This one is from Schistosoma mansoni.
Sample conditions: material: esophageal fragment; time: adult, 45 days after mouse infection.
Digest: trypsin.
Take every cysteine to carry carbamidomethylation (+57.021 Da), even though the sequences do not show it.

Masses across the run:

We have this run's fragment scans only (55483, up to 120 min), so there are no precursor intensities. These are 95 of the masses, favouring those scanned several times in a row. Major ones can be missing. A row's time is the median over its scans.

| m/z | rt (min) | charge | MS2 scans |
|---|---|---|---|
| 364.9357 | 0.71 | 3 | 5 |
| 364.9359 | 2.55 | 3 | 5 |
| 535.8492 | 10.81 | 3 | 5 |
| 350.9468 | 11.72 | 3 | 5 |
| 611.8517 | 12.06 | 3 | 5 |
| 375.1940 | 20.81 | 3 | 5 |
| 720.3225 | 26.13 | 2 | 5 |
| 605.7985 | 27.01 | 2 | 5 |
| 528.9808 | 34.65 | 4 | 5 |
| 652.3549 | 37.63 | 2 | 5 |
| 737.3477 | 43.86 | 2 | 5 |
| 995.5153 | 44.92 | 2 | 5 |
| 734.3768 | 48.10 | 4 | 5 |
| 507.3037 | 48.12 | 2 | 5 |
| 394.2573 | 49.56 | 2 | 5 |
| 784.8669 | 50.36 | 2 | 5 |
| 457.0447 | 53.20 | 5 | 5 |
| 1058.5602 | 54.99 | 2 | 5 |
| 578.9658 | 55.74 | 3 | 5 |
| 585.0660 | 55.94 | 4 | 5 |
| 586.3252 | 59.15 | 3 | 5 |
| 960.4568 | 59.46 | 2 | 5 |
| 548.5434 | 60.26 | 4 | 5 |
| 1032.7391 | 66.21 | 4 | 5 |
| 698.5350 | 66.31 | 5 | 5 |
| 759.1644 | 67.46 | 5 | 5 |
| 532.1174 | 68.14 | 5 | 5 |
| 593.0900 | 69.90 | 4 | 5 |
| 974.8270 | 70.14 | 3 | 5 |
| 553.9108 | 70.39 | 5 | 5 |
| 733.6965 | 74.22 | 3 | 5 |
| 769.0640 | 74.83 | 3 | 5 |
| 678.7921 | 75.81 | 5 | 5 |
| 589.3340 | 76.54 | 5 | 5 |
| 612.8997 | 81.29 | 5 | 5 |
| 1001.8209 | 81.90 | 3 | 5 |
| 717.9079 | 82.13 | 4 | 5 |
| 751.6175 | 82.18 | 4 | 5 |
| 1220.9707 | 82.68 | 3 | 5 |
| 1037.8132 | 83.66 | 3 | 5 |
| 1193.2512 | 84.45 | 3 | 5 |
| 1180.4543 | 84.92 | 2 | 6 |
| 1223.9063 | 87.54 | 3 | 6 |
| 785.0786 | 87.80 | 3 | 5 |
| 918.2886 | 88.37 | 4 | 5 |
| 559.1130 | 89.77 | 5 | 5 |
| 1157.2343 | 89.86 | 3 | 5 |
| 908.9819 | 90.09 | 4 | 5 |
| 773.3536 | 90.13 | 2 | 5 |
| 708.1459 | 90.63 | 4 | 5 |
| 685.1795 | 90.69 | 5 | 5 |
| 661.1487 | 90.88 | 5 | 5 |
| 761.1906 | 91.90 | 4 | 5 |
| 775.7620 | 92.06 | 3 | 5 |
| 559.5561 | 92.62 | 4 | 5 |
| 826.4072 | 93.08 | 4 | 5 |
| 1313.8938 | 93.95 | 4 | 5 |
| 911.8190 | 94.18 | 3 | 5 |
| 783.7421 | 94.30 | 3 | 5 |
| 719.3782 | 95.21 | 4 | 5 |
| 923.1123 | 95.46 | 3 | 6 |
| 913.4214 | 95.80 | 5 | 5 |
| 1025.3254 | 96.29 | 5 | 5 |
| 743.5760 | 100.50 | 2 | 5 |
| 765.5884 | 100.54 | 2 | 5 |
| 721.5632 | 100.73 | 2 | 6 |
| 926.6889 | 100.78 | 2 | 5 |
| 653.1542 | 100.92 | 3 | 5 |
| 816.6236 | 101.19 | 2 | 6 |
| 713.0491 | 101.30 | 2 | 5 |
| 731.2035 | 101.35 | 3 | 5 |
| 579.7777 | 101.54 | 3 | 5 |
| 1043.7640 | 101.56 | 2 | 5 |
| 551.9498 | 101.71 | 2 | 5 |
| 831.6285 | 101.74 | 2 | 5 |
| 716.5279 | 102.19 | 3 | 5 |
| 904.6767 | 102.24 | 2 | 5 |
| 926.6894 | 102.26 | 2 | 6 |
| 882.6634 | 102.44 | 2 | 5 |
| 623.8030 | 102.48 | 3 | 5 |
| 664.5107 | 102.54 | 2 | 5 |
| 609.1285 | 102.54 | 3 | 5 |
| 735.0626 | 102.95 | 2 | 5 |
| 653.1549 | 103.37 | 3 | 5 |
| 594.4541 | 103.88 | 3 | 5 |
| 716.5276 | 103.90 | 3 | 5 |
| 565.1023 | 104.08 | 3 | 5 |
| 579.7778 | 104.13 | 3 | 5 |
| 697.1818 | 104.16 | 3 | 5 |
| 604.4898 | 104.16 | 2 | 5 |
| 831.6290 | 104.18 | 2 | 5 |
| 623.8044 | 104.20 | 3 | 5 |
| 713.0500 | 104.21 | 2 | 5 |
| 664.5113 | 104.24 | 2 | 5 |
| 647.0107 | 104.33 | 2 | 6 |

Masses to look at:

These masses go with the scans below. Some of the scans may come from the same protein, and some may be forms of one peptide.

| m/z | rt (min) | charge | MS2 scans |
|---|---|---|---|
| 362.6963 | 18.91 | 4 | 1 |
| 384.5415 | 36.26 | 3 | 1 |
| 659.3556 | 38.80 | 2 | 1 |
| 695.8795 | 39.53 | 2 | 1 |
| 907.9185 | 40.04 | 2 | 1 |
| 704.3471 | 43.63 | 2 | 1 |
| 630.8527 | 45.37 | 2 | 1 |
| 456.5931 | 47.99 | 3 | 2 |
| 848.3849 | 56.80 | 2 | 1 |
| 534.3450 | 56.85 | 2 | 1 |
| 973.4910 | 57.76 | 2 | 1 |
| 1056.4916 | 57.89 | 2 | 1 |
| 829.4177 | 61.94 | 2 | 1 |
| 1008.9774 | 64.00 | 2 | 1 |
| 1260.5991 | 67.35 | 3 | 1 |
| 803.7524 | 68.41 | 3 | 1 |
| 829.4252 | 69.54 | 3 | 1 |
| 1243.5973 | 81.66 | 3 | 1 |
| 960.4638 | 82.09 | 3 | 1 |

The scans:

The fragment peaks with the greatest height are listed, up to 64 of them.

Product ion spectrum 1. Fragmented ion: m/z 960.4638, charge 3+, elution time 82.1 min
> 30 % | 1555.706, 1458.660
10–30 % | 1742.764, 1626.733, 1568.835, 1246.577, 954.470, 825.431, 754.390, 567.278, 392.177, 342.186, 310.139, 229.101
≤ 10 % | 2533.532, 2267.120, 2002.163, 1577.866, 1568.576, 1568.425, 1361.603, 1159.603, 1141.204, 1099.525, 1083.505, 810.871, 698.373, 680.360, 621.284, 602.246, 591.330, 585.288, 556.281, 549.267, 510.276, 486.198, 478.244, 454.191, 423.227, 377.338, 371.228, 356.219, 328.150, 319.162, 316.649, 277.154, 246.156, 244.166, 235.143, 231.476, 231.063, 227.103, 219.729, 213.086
Assignments: y2 246.16; y4 478.24; y5 591.33; y6 754.39; y7 825.43; y8 954.47; y9 1083.51; y10 1246.58; y11 1361.60; y12 1458.66; y13 1555.71; y14 1626.73; b6 585.29; b7 698.37; b5-H2O 454.19; b6-H2O 567.28; b7-H2O 680.36; int(PD) 213.09; int(PE) 227.10; int(PM) 229.10; int(YL) 277.15; int(PPD) 310.14; int(PET) 328.15; int(LPM) 342.19; int(PMLVD) 556.28; int(PPDYE) 602.25
Assignment: GSPETILPMLVDAPPDYEEAYLTMAR
How sure: 0.99

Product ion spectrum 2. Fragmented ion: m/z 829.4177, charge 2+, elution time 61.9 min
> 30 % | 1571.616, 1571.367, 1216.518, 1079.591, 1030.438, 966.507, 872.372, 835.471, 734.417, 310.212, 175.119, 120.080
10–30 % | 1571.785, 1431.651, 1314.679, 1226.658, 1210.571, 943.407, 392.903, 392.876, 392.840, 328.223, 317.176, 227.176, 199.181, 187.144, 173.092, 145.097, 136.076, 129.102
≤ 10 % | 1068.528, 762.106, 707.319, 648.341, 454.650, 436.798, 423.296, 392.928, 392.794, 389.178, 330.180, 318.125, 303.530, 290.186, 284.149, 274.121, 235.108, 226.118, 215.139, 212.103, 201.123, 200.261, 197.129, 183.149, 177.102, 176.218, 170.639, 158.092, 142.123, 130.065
Assignments: y1 175.12; y6 734.42; y7 835.47; y8 966.51; y9 1079.59; y10 1226.66; b2 173.09; y1-NH3 158.09; y11-H2O^2+ 648.34; b3-H2O 212.10; a2 145.10; immonium F 120.08; immonium Y 136.08
Assignment: TAGDSFLMTPYVVTR
How sure: 0.99

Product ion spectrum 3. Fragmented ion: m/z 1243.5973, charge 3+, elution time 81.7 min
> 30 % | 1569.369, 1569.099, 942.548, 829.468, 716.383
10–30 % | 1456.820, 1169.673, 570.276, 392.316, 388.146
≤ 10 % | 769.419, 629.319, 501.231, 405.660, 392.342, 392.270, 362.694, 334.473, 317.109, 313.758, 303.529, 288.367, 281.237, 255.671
Assignments: y6 716.38; y7 829.47; y8 942.55; y10 1169.67; y13 1456.82; b3 317.11; b4 388.15; b5 501.23; int(PTEEL) 570.28
Assignment: DSNAISSDTASSLSDDGQLTCFSTVNLILPTEELK
How sure: 0.60

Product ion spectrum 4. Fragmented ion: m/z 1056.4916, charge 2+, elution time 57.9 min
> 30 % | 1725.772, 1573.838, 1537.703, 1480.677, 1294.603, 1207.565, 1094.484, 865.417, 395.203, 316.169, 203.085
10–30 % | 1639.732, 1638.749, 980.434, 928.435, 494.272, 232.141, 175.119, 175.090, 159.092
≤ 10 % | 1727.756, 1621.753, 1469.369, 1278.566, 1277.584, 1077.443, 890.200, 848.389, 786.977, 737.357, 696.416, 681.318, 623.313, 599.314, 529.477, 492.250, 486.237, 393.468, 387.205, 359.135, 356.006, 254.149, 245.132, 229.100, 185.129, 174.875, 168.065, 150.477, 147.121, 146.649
Assignments: y1 175.12; y2 232.14; y3 395.20; y4 494.27; y5 623.31; y6 737.36; y7 865.42; y8 980.43; y9 1094.48; y10 1207.57; y11 1294.60; y12 1480.68; y13 1537.70; y14 1638.75; y15 1725.77; b2 203.09; b3 316.17; b4 387.21; y7-NH3 848.39; y11-NH3 1277.58; a2 175.09; int(LA) 185.13; int(ML) 245.13; immonium W 159.09
Assignment: AMLASTGWSLNDQNEVYGR
How sure: 0.99

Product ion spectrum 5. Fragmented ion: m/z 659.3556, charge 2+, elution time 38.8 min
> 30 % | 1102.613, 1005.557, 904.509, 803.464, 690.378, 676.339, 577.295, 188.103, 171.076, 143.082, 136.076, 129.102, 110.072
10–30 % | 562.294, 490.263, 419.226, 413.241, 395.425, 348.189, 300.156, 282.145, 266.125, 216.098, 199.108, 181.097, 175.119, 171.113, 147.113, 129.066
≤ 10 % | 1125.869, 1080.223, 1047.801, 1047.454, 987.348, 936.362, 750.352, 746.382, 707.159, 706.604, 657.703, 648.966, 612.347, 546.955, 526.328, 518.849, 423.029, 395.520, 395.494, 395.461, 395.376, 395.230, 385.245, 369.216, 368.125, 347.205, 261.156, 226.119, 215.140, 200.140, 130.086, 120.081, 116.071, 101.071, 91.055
Assignments: y1 147.11; y2 261.16; y3 348.19; y4 419.23; y5 490.26; y6 577.30; y7 690.38; y8 803.46; y9 904.51; y10 1005.56; y11 1102.61; b2 216.10; y1-H2O 129.10; y1-NH3 130.09; a2 188.10; int(AA) 143.08; int(TP-CO) 171.11; int(TP-H2O) 181.10; int(TP) 199.11; int(TL) 215.14; int(TPT-H2O) 282.15; int(TPT) 300.16; int(LLSA) 385.25; int(PTTL) 413.24; int(PTTLL) 526.33
Assignment: NTPTTLLSAASNK
How sure: 0.99

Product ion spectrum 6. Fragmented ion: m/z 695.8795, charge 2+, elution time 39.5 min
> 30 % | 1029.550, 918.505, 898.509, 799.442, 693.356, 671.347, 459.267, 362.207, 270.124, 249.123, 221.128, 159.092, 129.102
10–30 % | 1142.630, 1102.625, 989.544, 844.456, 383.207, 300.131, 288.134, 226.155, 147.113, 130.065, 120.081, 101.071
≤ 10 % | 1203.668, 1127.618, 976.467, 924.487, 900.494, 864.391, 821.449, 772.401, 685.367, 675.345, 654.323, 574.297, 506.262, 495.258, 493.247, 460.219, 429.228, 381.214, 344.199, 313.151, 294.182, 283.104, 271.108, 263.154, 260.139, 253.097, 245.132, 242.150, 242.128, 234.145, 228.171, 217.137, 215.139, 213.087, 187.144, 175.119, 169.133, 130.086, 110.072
Assignments: none
Assignment: no peptide assigned

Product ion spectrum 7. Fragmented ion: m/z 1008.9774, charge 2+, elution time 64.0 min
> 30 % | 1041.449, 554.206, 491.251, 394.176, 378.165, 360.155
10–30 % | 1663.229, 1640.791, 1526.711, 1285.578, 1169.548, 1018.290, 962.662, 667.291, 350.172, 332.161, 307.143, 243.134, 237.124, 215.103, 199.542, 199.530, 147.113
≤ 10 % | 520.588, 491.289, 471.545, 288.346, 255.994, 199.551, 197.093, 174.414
Assignments: y1 147.11; y2 307.14; y3 394.18; y4 554.21; y5 667.29; y8 1041.45; y9 1169.55; y12 1526.71; b2 215.10; b3 378.17; b4 491.25; b2-H2O 197.09; b3-H2O 360.16; a3 350.17; int(LE) 243.13
Assignment: (ac)-ATYLELDKCTLLCSCK
How sure: 0.99

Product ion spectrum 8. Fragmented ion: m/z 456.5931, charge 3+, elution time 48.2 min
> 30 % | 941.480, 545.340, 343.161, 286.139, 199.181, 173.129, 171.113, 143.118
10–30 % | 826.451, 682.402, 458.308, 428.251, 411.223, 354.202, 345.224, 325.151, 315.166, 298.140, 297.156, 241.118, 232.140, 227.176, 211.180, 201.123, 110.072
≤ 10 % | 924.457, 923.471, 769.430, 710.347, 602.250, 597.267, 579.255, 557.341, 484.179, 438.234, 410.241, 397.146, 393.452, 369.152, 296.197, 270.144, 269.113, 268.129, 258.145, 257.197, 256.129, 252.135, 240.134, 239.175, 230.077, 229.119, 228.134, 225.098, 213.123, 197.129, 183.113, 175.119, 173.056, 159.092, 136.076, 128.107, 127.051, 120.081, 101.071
Assignments: none
Assignment: unassigned

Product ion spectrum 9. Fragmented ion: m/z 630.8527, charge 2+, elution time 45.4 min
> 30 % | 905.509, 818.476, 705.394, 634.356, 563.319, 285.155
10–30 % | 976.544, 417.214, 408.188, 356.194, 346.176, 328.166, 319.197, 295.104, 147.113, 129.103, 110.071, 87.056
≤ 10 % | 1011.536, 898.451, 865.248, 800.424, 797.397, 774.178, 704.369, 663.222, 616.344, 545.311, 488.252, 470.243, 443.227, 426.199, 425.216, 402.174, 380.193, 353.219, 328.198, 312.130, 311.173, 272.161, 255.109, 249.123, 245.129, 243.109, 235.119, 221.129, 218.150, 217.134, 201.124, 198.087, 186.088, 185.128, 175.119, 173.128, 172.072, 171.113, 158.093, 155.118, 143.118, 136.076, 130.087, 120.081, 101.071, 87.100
Assignments: y1 147.11; y2 218.15; y3 319.20; y5 563.32; y6 634.36; y7 705.39; y8 818.48; y9 905.51; y10 976.54; b2 171.11; b3 285.16; b4 356.19; b5 443.23; y1-H2O 129.10; y1-NH3 130.09; y2-NH3 201.12; y5-H2O 545.31; y6-H2O 616.34; b5-H2O 425.22; b5-NH3 426.20; a2 143.12; a4 328.20; int(NA-CO) 158.09; int(GN) 172.07; int(IA) 185.13; int(NA) 186.09; int(PF-CO) 217.13; int(FT-CO) 221.13; int(GNA) 243.11; int(PF) 245.13; int(FT) 249.12; int(ASI) 272.16; int(PFT-H2O) 328.17; int(PFT) 346.18; int(IAAP) 353.22; int(APFT) 417.21; immonium N 87.06; immonium F 120.08
Assignment: LGNASIAAPFTAK
How sure: 0.99

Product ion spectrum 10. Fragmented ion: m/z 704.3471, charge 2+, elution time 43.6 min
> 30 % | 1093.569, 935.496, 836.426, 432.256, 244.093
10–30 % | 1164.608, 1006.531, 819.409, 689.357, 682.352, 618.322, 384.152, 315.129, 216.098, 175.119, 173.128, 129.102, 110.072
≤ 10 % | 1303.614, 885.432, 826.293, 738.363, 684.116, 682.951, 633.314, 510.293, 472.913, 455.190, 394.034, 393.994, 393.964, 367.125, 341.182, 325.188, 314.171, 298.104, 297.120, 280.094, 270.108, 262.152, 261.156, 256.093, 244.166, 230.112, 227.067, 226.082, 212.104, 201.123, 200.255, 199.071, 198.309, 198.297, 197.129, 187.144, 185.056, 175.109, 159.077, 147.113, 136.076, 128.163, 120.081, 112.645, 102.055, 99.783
Assignments: y1 175.12; y2 262.15; y4 432.26; y6 618.32; y7 689.36; y8 836.43; y9 935.50; y10 1006.53; y11 1093.57; y12 1164.61; b2 244.09; b3 315.13; y8-NH3 819.41; b2-H2O 226.08; b2-NH3 227.07; b3-H2O 297.12; b3-NH3 298.10; b4-H2O 384.15; b5-H2O 455.19; a2 216.10; int(AS) 159.08; int(ASA-H2O) 212.10; int(ASA) 230.11; immonium E 102.06; immonium F 120.08
Assignment: NEASAVFAADAVSR
How sure: 0.99

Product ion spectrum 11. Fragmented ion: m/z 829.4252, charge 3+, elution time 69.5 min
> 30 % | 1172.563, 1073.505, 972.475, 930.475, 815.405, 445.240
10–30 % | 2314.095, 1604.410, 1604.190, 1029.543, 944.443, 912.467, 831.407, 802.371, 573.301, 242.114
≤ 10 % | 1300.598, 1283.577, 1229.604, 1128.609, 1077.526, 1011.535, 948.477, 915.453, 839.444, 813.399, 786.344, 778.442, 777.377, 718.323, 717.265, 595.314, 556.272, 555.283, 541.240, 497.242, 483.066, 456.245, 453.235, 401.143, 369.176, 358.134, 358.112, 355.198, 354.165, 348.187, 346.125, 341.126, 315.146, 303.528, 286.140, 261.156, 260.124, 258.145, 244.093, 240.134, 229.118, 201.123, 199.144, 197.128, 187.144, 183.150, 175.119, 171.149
Assignments: y2 261.16; y3 348.19; y4 445.24; y5 573.30; y7 802.37; y8 915.45; y9 972.48; y12 1229.60; b3 260.12; b7 718.32; b8 831.41; b9 930.48; b10 1029.54; b11 1128.61; y5-H2O 555.28; y5-NH3 556.27; b3-H2O 242.11; b4-H2O 355.20; b5-H2O 456.25; b8-H2O 813.40; b9-H2O 912.47; b10-H2O 1011.54; int(VV-CO) 171.15; int(VV) 199.14; int(VT) 201.12; int(DI) 229.12; int(GVT-H2O) 240.13; int(DQ) 244.09; int(GVT) 258.15; int(VEG) 286.14; int(TED) 346.13; int(NDQ) 358.13
Assignment: TGTLTEDIVVVEGVTGLNDQPSNK
How sure: 0.99

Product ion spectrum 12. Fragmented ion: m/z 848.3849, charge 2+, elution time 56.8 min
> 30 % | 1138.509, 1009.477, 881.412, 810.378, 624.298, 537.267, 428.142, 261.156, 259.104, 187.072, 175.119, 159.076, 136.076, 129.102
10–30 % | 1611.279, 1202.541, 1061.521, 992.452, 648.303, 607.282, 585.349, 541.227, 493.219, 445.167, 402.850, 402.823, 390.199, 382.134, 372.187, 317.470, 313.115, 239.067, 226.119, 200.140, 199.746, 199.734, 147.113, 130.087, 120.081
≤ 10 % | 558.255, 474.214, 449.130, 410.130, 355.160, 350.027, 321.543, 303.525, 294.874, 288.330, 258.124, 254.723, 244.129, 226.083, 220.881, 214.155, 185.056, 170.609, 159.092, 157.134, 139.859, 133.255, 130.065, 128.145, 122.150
Assignments: y1 147.11; y2 261.16; y3 390.20; y4 537.27; y5 624.30; y6 810.38; y7 881.41; y8 1009.48; y9 1138.51; b2 187.07; b5 445.17; b6 558.26; y1-H2O 129.10; y1-NH3 130.09; y2-NH3 244.13; y3-H2O 372.19; y8-NH3 992.45; b4-H2O 313.12; b5-NH3 428.14; b6-NH3 541.23; a2 159.08; int(AW) 258.12; int(SGN) 259.10; immonium F 120.08; immonium W 159.09
Assignment: DASGNIEQAWSFENK
How sure: 0.99

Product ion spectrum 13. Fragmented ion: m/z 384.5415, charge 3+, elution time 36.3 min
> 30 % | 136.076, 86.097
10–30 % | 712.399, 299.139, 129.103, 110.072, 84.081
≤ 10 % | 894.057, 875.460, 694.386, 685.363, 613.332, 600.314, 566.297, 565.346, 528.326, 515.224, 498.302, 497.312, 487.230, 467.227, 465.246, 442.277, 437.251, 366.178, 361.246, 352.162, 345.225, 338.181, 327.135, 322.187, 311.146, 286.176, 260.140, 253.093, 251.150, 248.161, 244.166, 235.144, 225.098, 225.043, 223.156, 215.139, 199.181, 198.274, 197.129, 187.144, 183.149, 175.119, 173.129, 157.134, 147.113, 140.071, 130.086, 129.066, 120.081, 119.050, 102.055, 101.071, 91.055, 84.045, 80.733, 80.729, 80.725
Assignments: y1 147.11; y2 248.16; y3 361.25; y4 498.30; y5 613.33; y6 712.40; y7 875.46; y1-H2O 129.10; y1-NH3 130.09; y6-H2O 694.39; int(LT-CO) 187.14; int(LT-H2O) 197.13; int(LT) 215.14; int(HL-CO) 223.16; int(DH-CO) 225.10; int(HL) 251.15; int(DH) 253.09; int(YY-CO) 299.14; int(YY) 327.14; int(VDH) 352.16; int(DHL) 366.18; int(VDHL) 465.25; int(DHLT) 467.23; int(YVDH) 515.22; immonium K-NH3 84.08; immonium L/I 86.10; immonium H 110.07; immonium Y 136.08
Assignment: IYYVDHLTK
How sure: 0.99

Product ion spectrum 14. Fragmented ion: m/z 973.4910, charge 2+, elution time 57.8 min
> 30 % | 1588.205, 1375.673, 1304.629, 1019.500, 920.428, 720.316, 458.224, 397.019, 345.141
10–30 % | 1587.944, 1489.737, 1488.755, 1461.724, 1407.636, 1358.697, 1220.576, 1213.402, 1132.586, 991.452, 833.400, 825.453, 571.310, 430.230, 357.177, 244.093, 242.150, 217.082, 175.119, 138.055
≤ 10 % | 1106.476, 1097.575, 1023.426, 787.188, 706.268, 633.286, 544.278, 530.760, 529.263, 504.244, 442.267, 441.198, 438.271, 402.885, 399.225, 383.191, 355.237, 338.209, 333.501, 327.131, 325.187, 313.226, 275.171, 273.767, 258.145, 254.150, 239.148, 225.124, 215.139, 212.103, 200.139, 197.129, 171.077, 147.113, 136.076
Assignments: y1 147.11; y2 275.17; y4 504.24; y5 633.29; y6 720.32; y7 833.40; y8 920.43; y9 1019.50; y10 1132.59; y12 1304.63; y13 1375.67; y14 1488.76; b2 217.08; b3 345.14; b4 458.22; b5 571.31; y2-NH3 258.15; b3-H2O 327.13; b4-NH3 441.20; a4 430.23; int(QL) 242.15; int(DQ) 244.09; int(QLI) 355.24; int(DQL) 357.18
Assignment: TDQLIAGDIVSISENDQK
How sure: 0.99

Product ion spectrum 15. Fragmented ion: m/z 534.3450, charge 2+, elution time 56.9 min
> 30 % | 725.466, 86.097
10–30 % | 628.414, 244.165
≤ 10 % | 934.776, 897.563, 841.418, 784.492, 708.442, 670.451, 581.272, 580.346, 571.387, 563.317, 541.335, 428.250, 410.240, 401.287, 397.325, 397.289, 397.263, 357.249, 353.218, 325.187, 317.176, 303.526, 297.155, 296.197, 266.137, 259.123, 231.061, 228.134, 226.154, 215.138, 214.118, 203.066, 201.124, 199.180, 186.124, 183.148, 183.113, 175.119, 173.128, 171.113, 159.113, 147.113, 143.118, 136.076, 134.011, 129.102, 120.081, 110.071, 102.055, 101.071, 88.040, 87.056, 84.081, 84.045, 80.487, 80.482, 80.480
Assignments: y1 147.11; y2 244.17; y3 357.25; y5 571.39; y6 670.45; y7 784.49; b2 171.11; y1-H2O 129.10; y2-H2O 226.15; b6-H2O 580.35; a2 143.12; int(VT-CO) 173.13; int(VT-H2O) 183.11; int(NV-CO) 186.12; int(VT) 201.12; int(NV) 214.12; int(TL) 215.14; int(IN) 228.13; int(INVT) 428.25; immonium K-NH3 84.08; immonium L/I 86.10; immonium N 87.06
Assignment: LGINVTLIPK
How sure: 0.99

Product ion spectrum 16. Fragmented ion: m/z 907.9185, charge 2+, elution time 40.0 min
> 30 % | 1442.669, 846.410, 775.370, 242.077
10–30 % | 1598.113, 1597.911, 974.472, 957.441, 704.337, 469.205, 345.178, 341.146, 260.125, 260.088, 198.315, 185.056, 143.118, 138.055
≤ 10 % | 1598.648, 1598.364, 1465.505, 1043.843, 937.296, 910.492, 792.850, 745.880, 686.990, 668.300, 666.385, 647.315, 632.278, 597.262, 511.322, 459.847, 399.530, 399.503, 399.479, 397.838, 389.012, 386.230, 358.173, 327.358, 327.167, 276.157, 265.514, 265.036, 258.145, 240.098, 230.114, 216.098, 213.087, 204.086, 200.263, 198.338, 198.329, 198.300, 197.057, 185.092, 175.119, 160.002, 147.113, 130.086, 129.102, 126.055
Assignments: y1 147.11; y2 276.16; y5 647.32; y6 704.34; y7 775.37; y8 846.41; y9 974.47; y13 1442.67; b3 260.09; y1-H2O 129.10; y1-NH3 130.09; y2-H2O 258.15; y9-NH3 957.44; b2-H2O 185.06; b3-H2O 242.08; int(PD-CO) 185.09; int(PD) 213.09; int(PDQ) 341.15; int(PDQQ) 469.21; int(PDQQQ) 597.26; int(PDQQQA) 668.30
Assignment: DSGIPDQQQAAGGWQEK
How sure: 0.99

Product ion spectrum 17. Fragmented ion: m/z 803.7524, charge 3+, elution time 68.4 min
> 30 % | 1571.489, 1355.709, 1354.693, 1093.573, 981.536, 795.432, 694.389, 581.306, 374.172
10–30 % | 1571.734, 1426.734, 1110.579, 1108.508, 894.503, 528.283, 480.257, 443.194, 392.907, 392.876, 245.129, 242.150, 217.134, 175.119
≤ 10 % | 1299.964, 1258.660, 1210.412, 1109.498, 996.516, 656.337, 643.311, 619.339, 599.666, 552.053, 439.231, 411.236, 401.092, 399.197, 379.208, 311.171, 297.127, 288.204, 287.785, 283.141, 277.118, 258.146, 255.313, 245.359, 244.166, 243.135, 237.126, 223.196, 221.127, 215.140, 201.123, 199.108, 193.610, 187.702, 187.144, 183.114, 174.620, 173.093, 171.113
Assignments: y1 175.12; y3 379.21; y4 480.26; y5 581.31; y6 694.39; y7 795.43; y8 894.50; y9 981.54; y10 1110.58; y12 1354.69; b5 528.28; b6 656.34; int(VA) 171.11; int(AT) 173.09; int(SL-H2O) 183.11; int(TL-CO) 187.14; int(SL) 201.12; int(TL) 215.14; int(PF-CO) 217.13; int(LQ) 242.15; int(PF) 245.13; int(FE) 277.12; int(PFE) 374.17
Assignment: AQQSLQGATVAPFESVTLTTFGR
How sure: 0.99

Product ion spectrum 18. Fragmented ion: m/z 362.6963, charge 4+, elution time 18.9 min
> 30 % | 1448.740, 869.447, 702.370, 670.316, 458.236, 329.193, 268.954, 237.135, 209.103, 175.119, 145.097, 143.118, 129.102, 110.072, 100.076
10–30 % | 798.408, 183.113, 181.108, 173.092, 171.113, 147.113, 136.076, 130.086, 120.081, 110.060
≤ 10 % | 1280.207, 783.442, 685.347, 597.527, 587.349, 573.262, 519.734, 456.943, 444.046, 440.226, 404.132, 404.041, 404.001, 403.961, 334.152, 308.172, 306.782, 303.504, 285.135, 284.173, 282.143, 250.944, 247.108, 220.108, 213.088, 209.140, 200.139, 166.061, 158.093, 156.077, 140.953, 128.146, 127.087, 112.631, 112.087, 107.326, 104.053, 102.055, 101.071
Assignments: y1 175.12; y3 329.19; y4 458.24; y5 573.26; y6 670.32; y7 798.41; y8 869.45; b2 173.09; y1-NH3 158.09; y4-H2O 440.23; a2 145.10; int(AV-CO) 143.12; int(AV) 171.11; int(HA-CO) 181.11; int(AK) 200.14; int(HA) 209.10; int(VH-CO) 209.14; int(PD) 213.09; int(VH) 237.14; int(VHA) 308.17; immonium E 102.06; immonium H 110.07; immonium R-NH3 112.09
Assignment: ATAVVHAKPDEPGR
How sure: 0.99

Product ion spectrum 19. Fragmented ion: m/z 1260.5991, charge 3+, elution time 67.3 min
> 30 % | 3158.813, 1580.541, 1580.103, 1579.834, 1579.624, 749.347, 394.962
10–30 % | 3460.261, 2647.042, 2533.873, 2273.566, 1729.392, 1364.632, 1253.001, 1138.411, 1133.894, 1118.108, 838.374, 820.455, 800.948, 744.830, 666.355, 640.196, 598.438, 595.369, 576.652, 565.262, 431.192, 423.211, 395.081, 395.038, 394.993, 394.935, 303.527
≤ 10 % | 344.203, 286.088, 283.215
Assignments: none
Assignment: none found

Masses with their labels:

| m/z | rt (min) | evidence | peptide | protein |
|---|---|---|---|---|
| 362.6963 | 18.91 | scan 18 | ATAVVHAKPDEPGR | Dynactin subunit 4 (G4VLH7) |
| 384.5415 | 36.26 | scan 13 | IYYVDHLTK | HECT-type E3 ubiquitin transferase (G4VLH9) |
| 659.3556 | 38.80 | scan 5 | NTPTTLLSAASNK | Dynactin subunit 4 (G4VLH7) |
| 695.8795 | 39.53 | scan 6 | unlabelled | - |
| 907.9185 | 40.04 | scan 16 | DSGIPDQQQAAGGWQEK | Dynactin subunit 4 (G4VLH7) |
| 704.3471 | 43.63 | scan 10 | NEASAVFAADAVSR | 2-hydroxyacyl-CoA lyase 2 (A0A3Q0KBV0) |
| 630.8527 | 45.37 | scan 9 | LGNASIAAPFTAK | Cation-transporting ATPase (A0A3Q0KRW0) |
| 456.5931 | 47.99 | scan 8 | unlabelled | - |
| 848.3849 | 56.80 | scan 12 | DASGNIEQAWSFENK | HECT-type E3 ubiquitin transferase (G4VLH9) |
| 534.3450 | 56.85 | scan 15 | LGINVTLIPK | Dynactin subunit 4 (G4VLH7) |
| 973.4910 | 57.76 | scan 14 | TDQLIAGDIVSISENDQK | Cation-transporting ATPase (A0A3Q0KRW0) |
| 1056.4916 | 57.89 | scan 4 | AMLASTGWSLNDQNEVYGR | Cation-transporting ATPase (A0A3Q0KRW0) |
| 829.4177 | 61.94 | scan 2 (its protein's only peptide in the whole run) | TAGDSFLMTPYVVTR | Stress-activated protein kinase JNK (A0A3Q0KT26) (rests on one peptide) |
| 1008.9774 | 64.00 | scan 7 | (ac)-ATYLELDKCTLLCSCK | Dynactin subunit 4 (G4VLH7) |
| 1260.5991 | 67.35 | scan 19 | unlabelled | - |
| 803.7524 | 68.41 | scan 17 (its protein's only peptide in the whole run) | AQQSLQGATVAPFESVTLTTFGR | Mitochondrial chaperone BCS1 (A0A3Q0KII2) (rests on one peptide) |
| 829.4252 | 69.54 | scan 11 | TGTLTEDIVVVEGVTGLNDQPSNK | Cation-transporting ATPase (A0A3Q0KRW0) |
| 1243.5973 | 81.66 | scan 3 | DSNAISSDTASSLSDDGQLTCFSTVNLILPTEELK (uncertain) | Dynactin subunit 4 (G4VLH7), if the peptide is right |
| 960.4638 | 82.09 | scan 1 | GSPETILPMLVDAPPDYEEAYLTMAR | Cation-transporting ATPase (A0A3Q0KRW0) |

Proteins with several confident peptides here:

- Scans 1, 4, 9, 11 and 14: 5 peptides of Cation-transporting ATPase (A0A3Q0KRW0). These scans cover residues 265-282, 486-509, 546-564, 609-634 and 920-932 of its 1169 residues.
- Scans 5, 7, 15, 16 and 18: 5 peptides of Dynactin subunit 4 (G4VLH7). These scans cover residues 2-17, 85-98, 118-134, 489-498 and 543-555 of its 620 residues. Scan 3 may belong here too.
- Scans 12 and 13: 2 peptides of HECT-type E3 ubiquitin transferase (G4VLH9). These scans cover residues 264-272 and 443-457 of its 829 residues.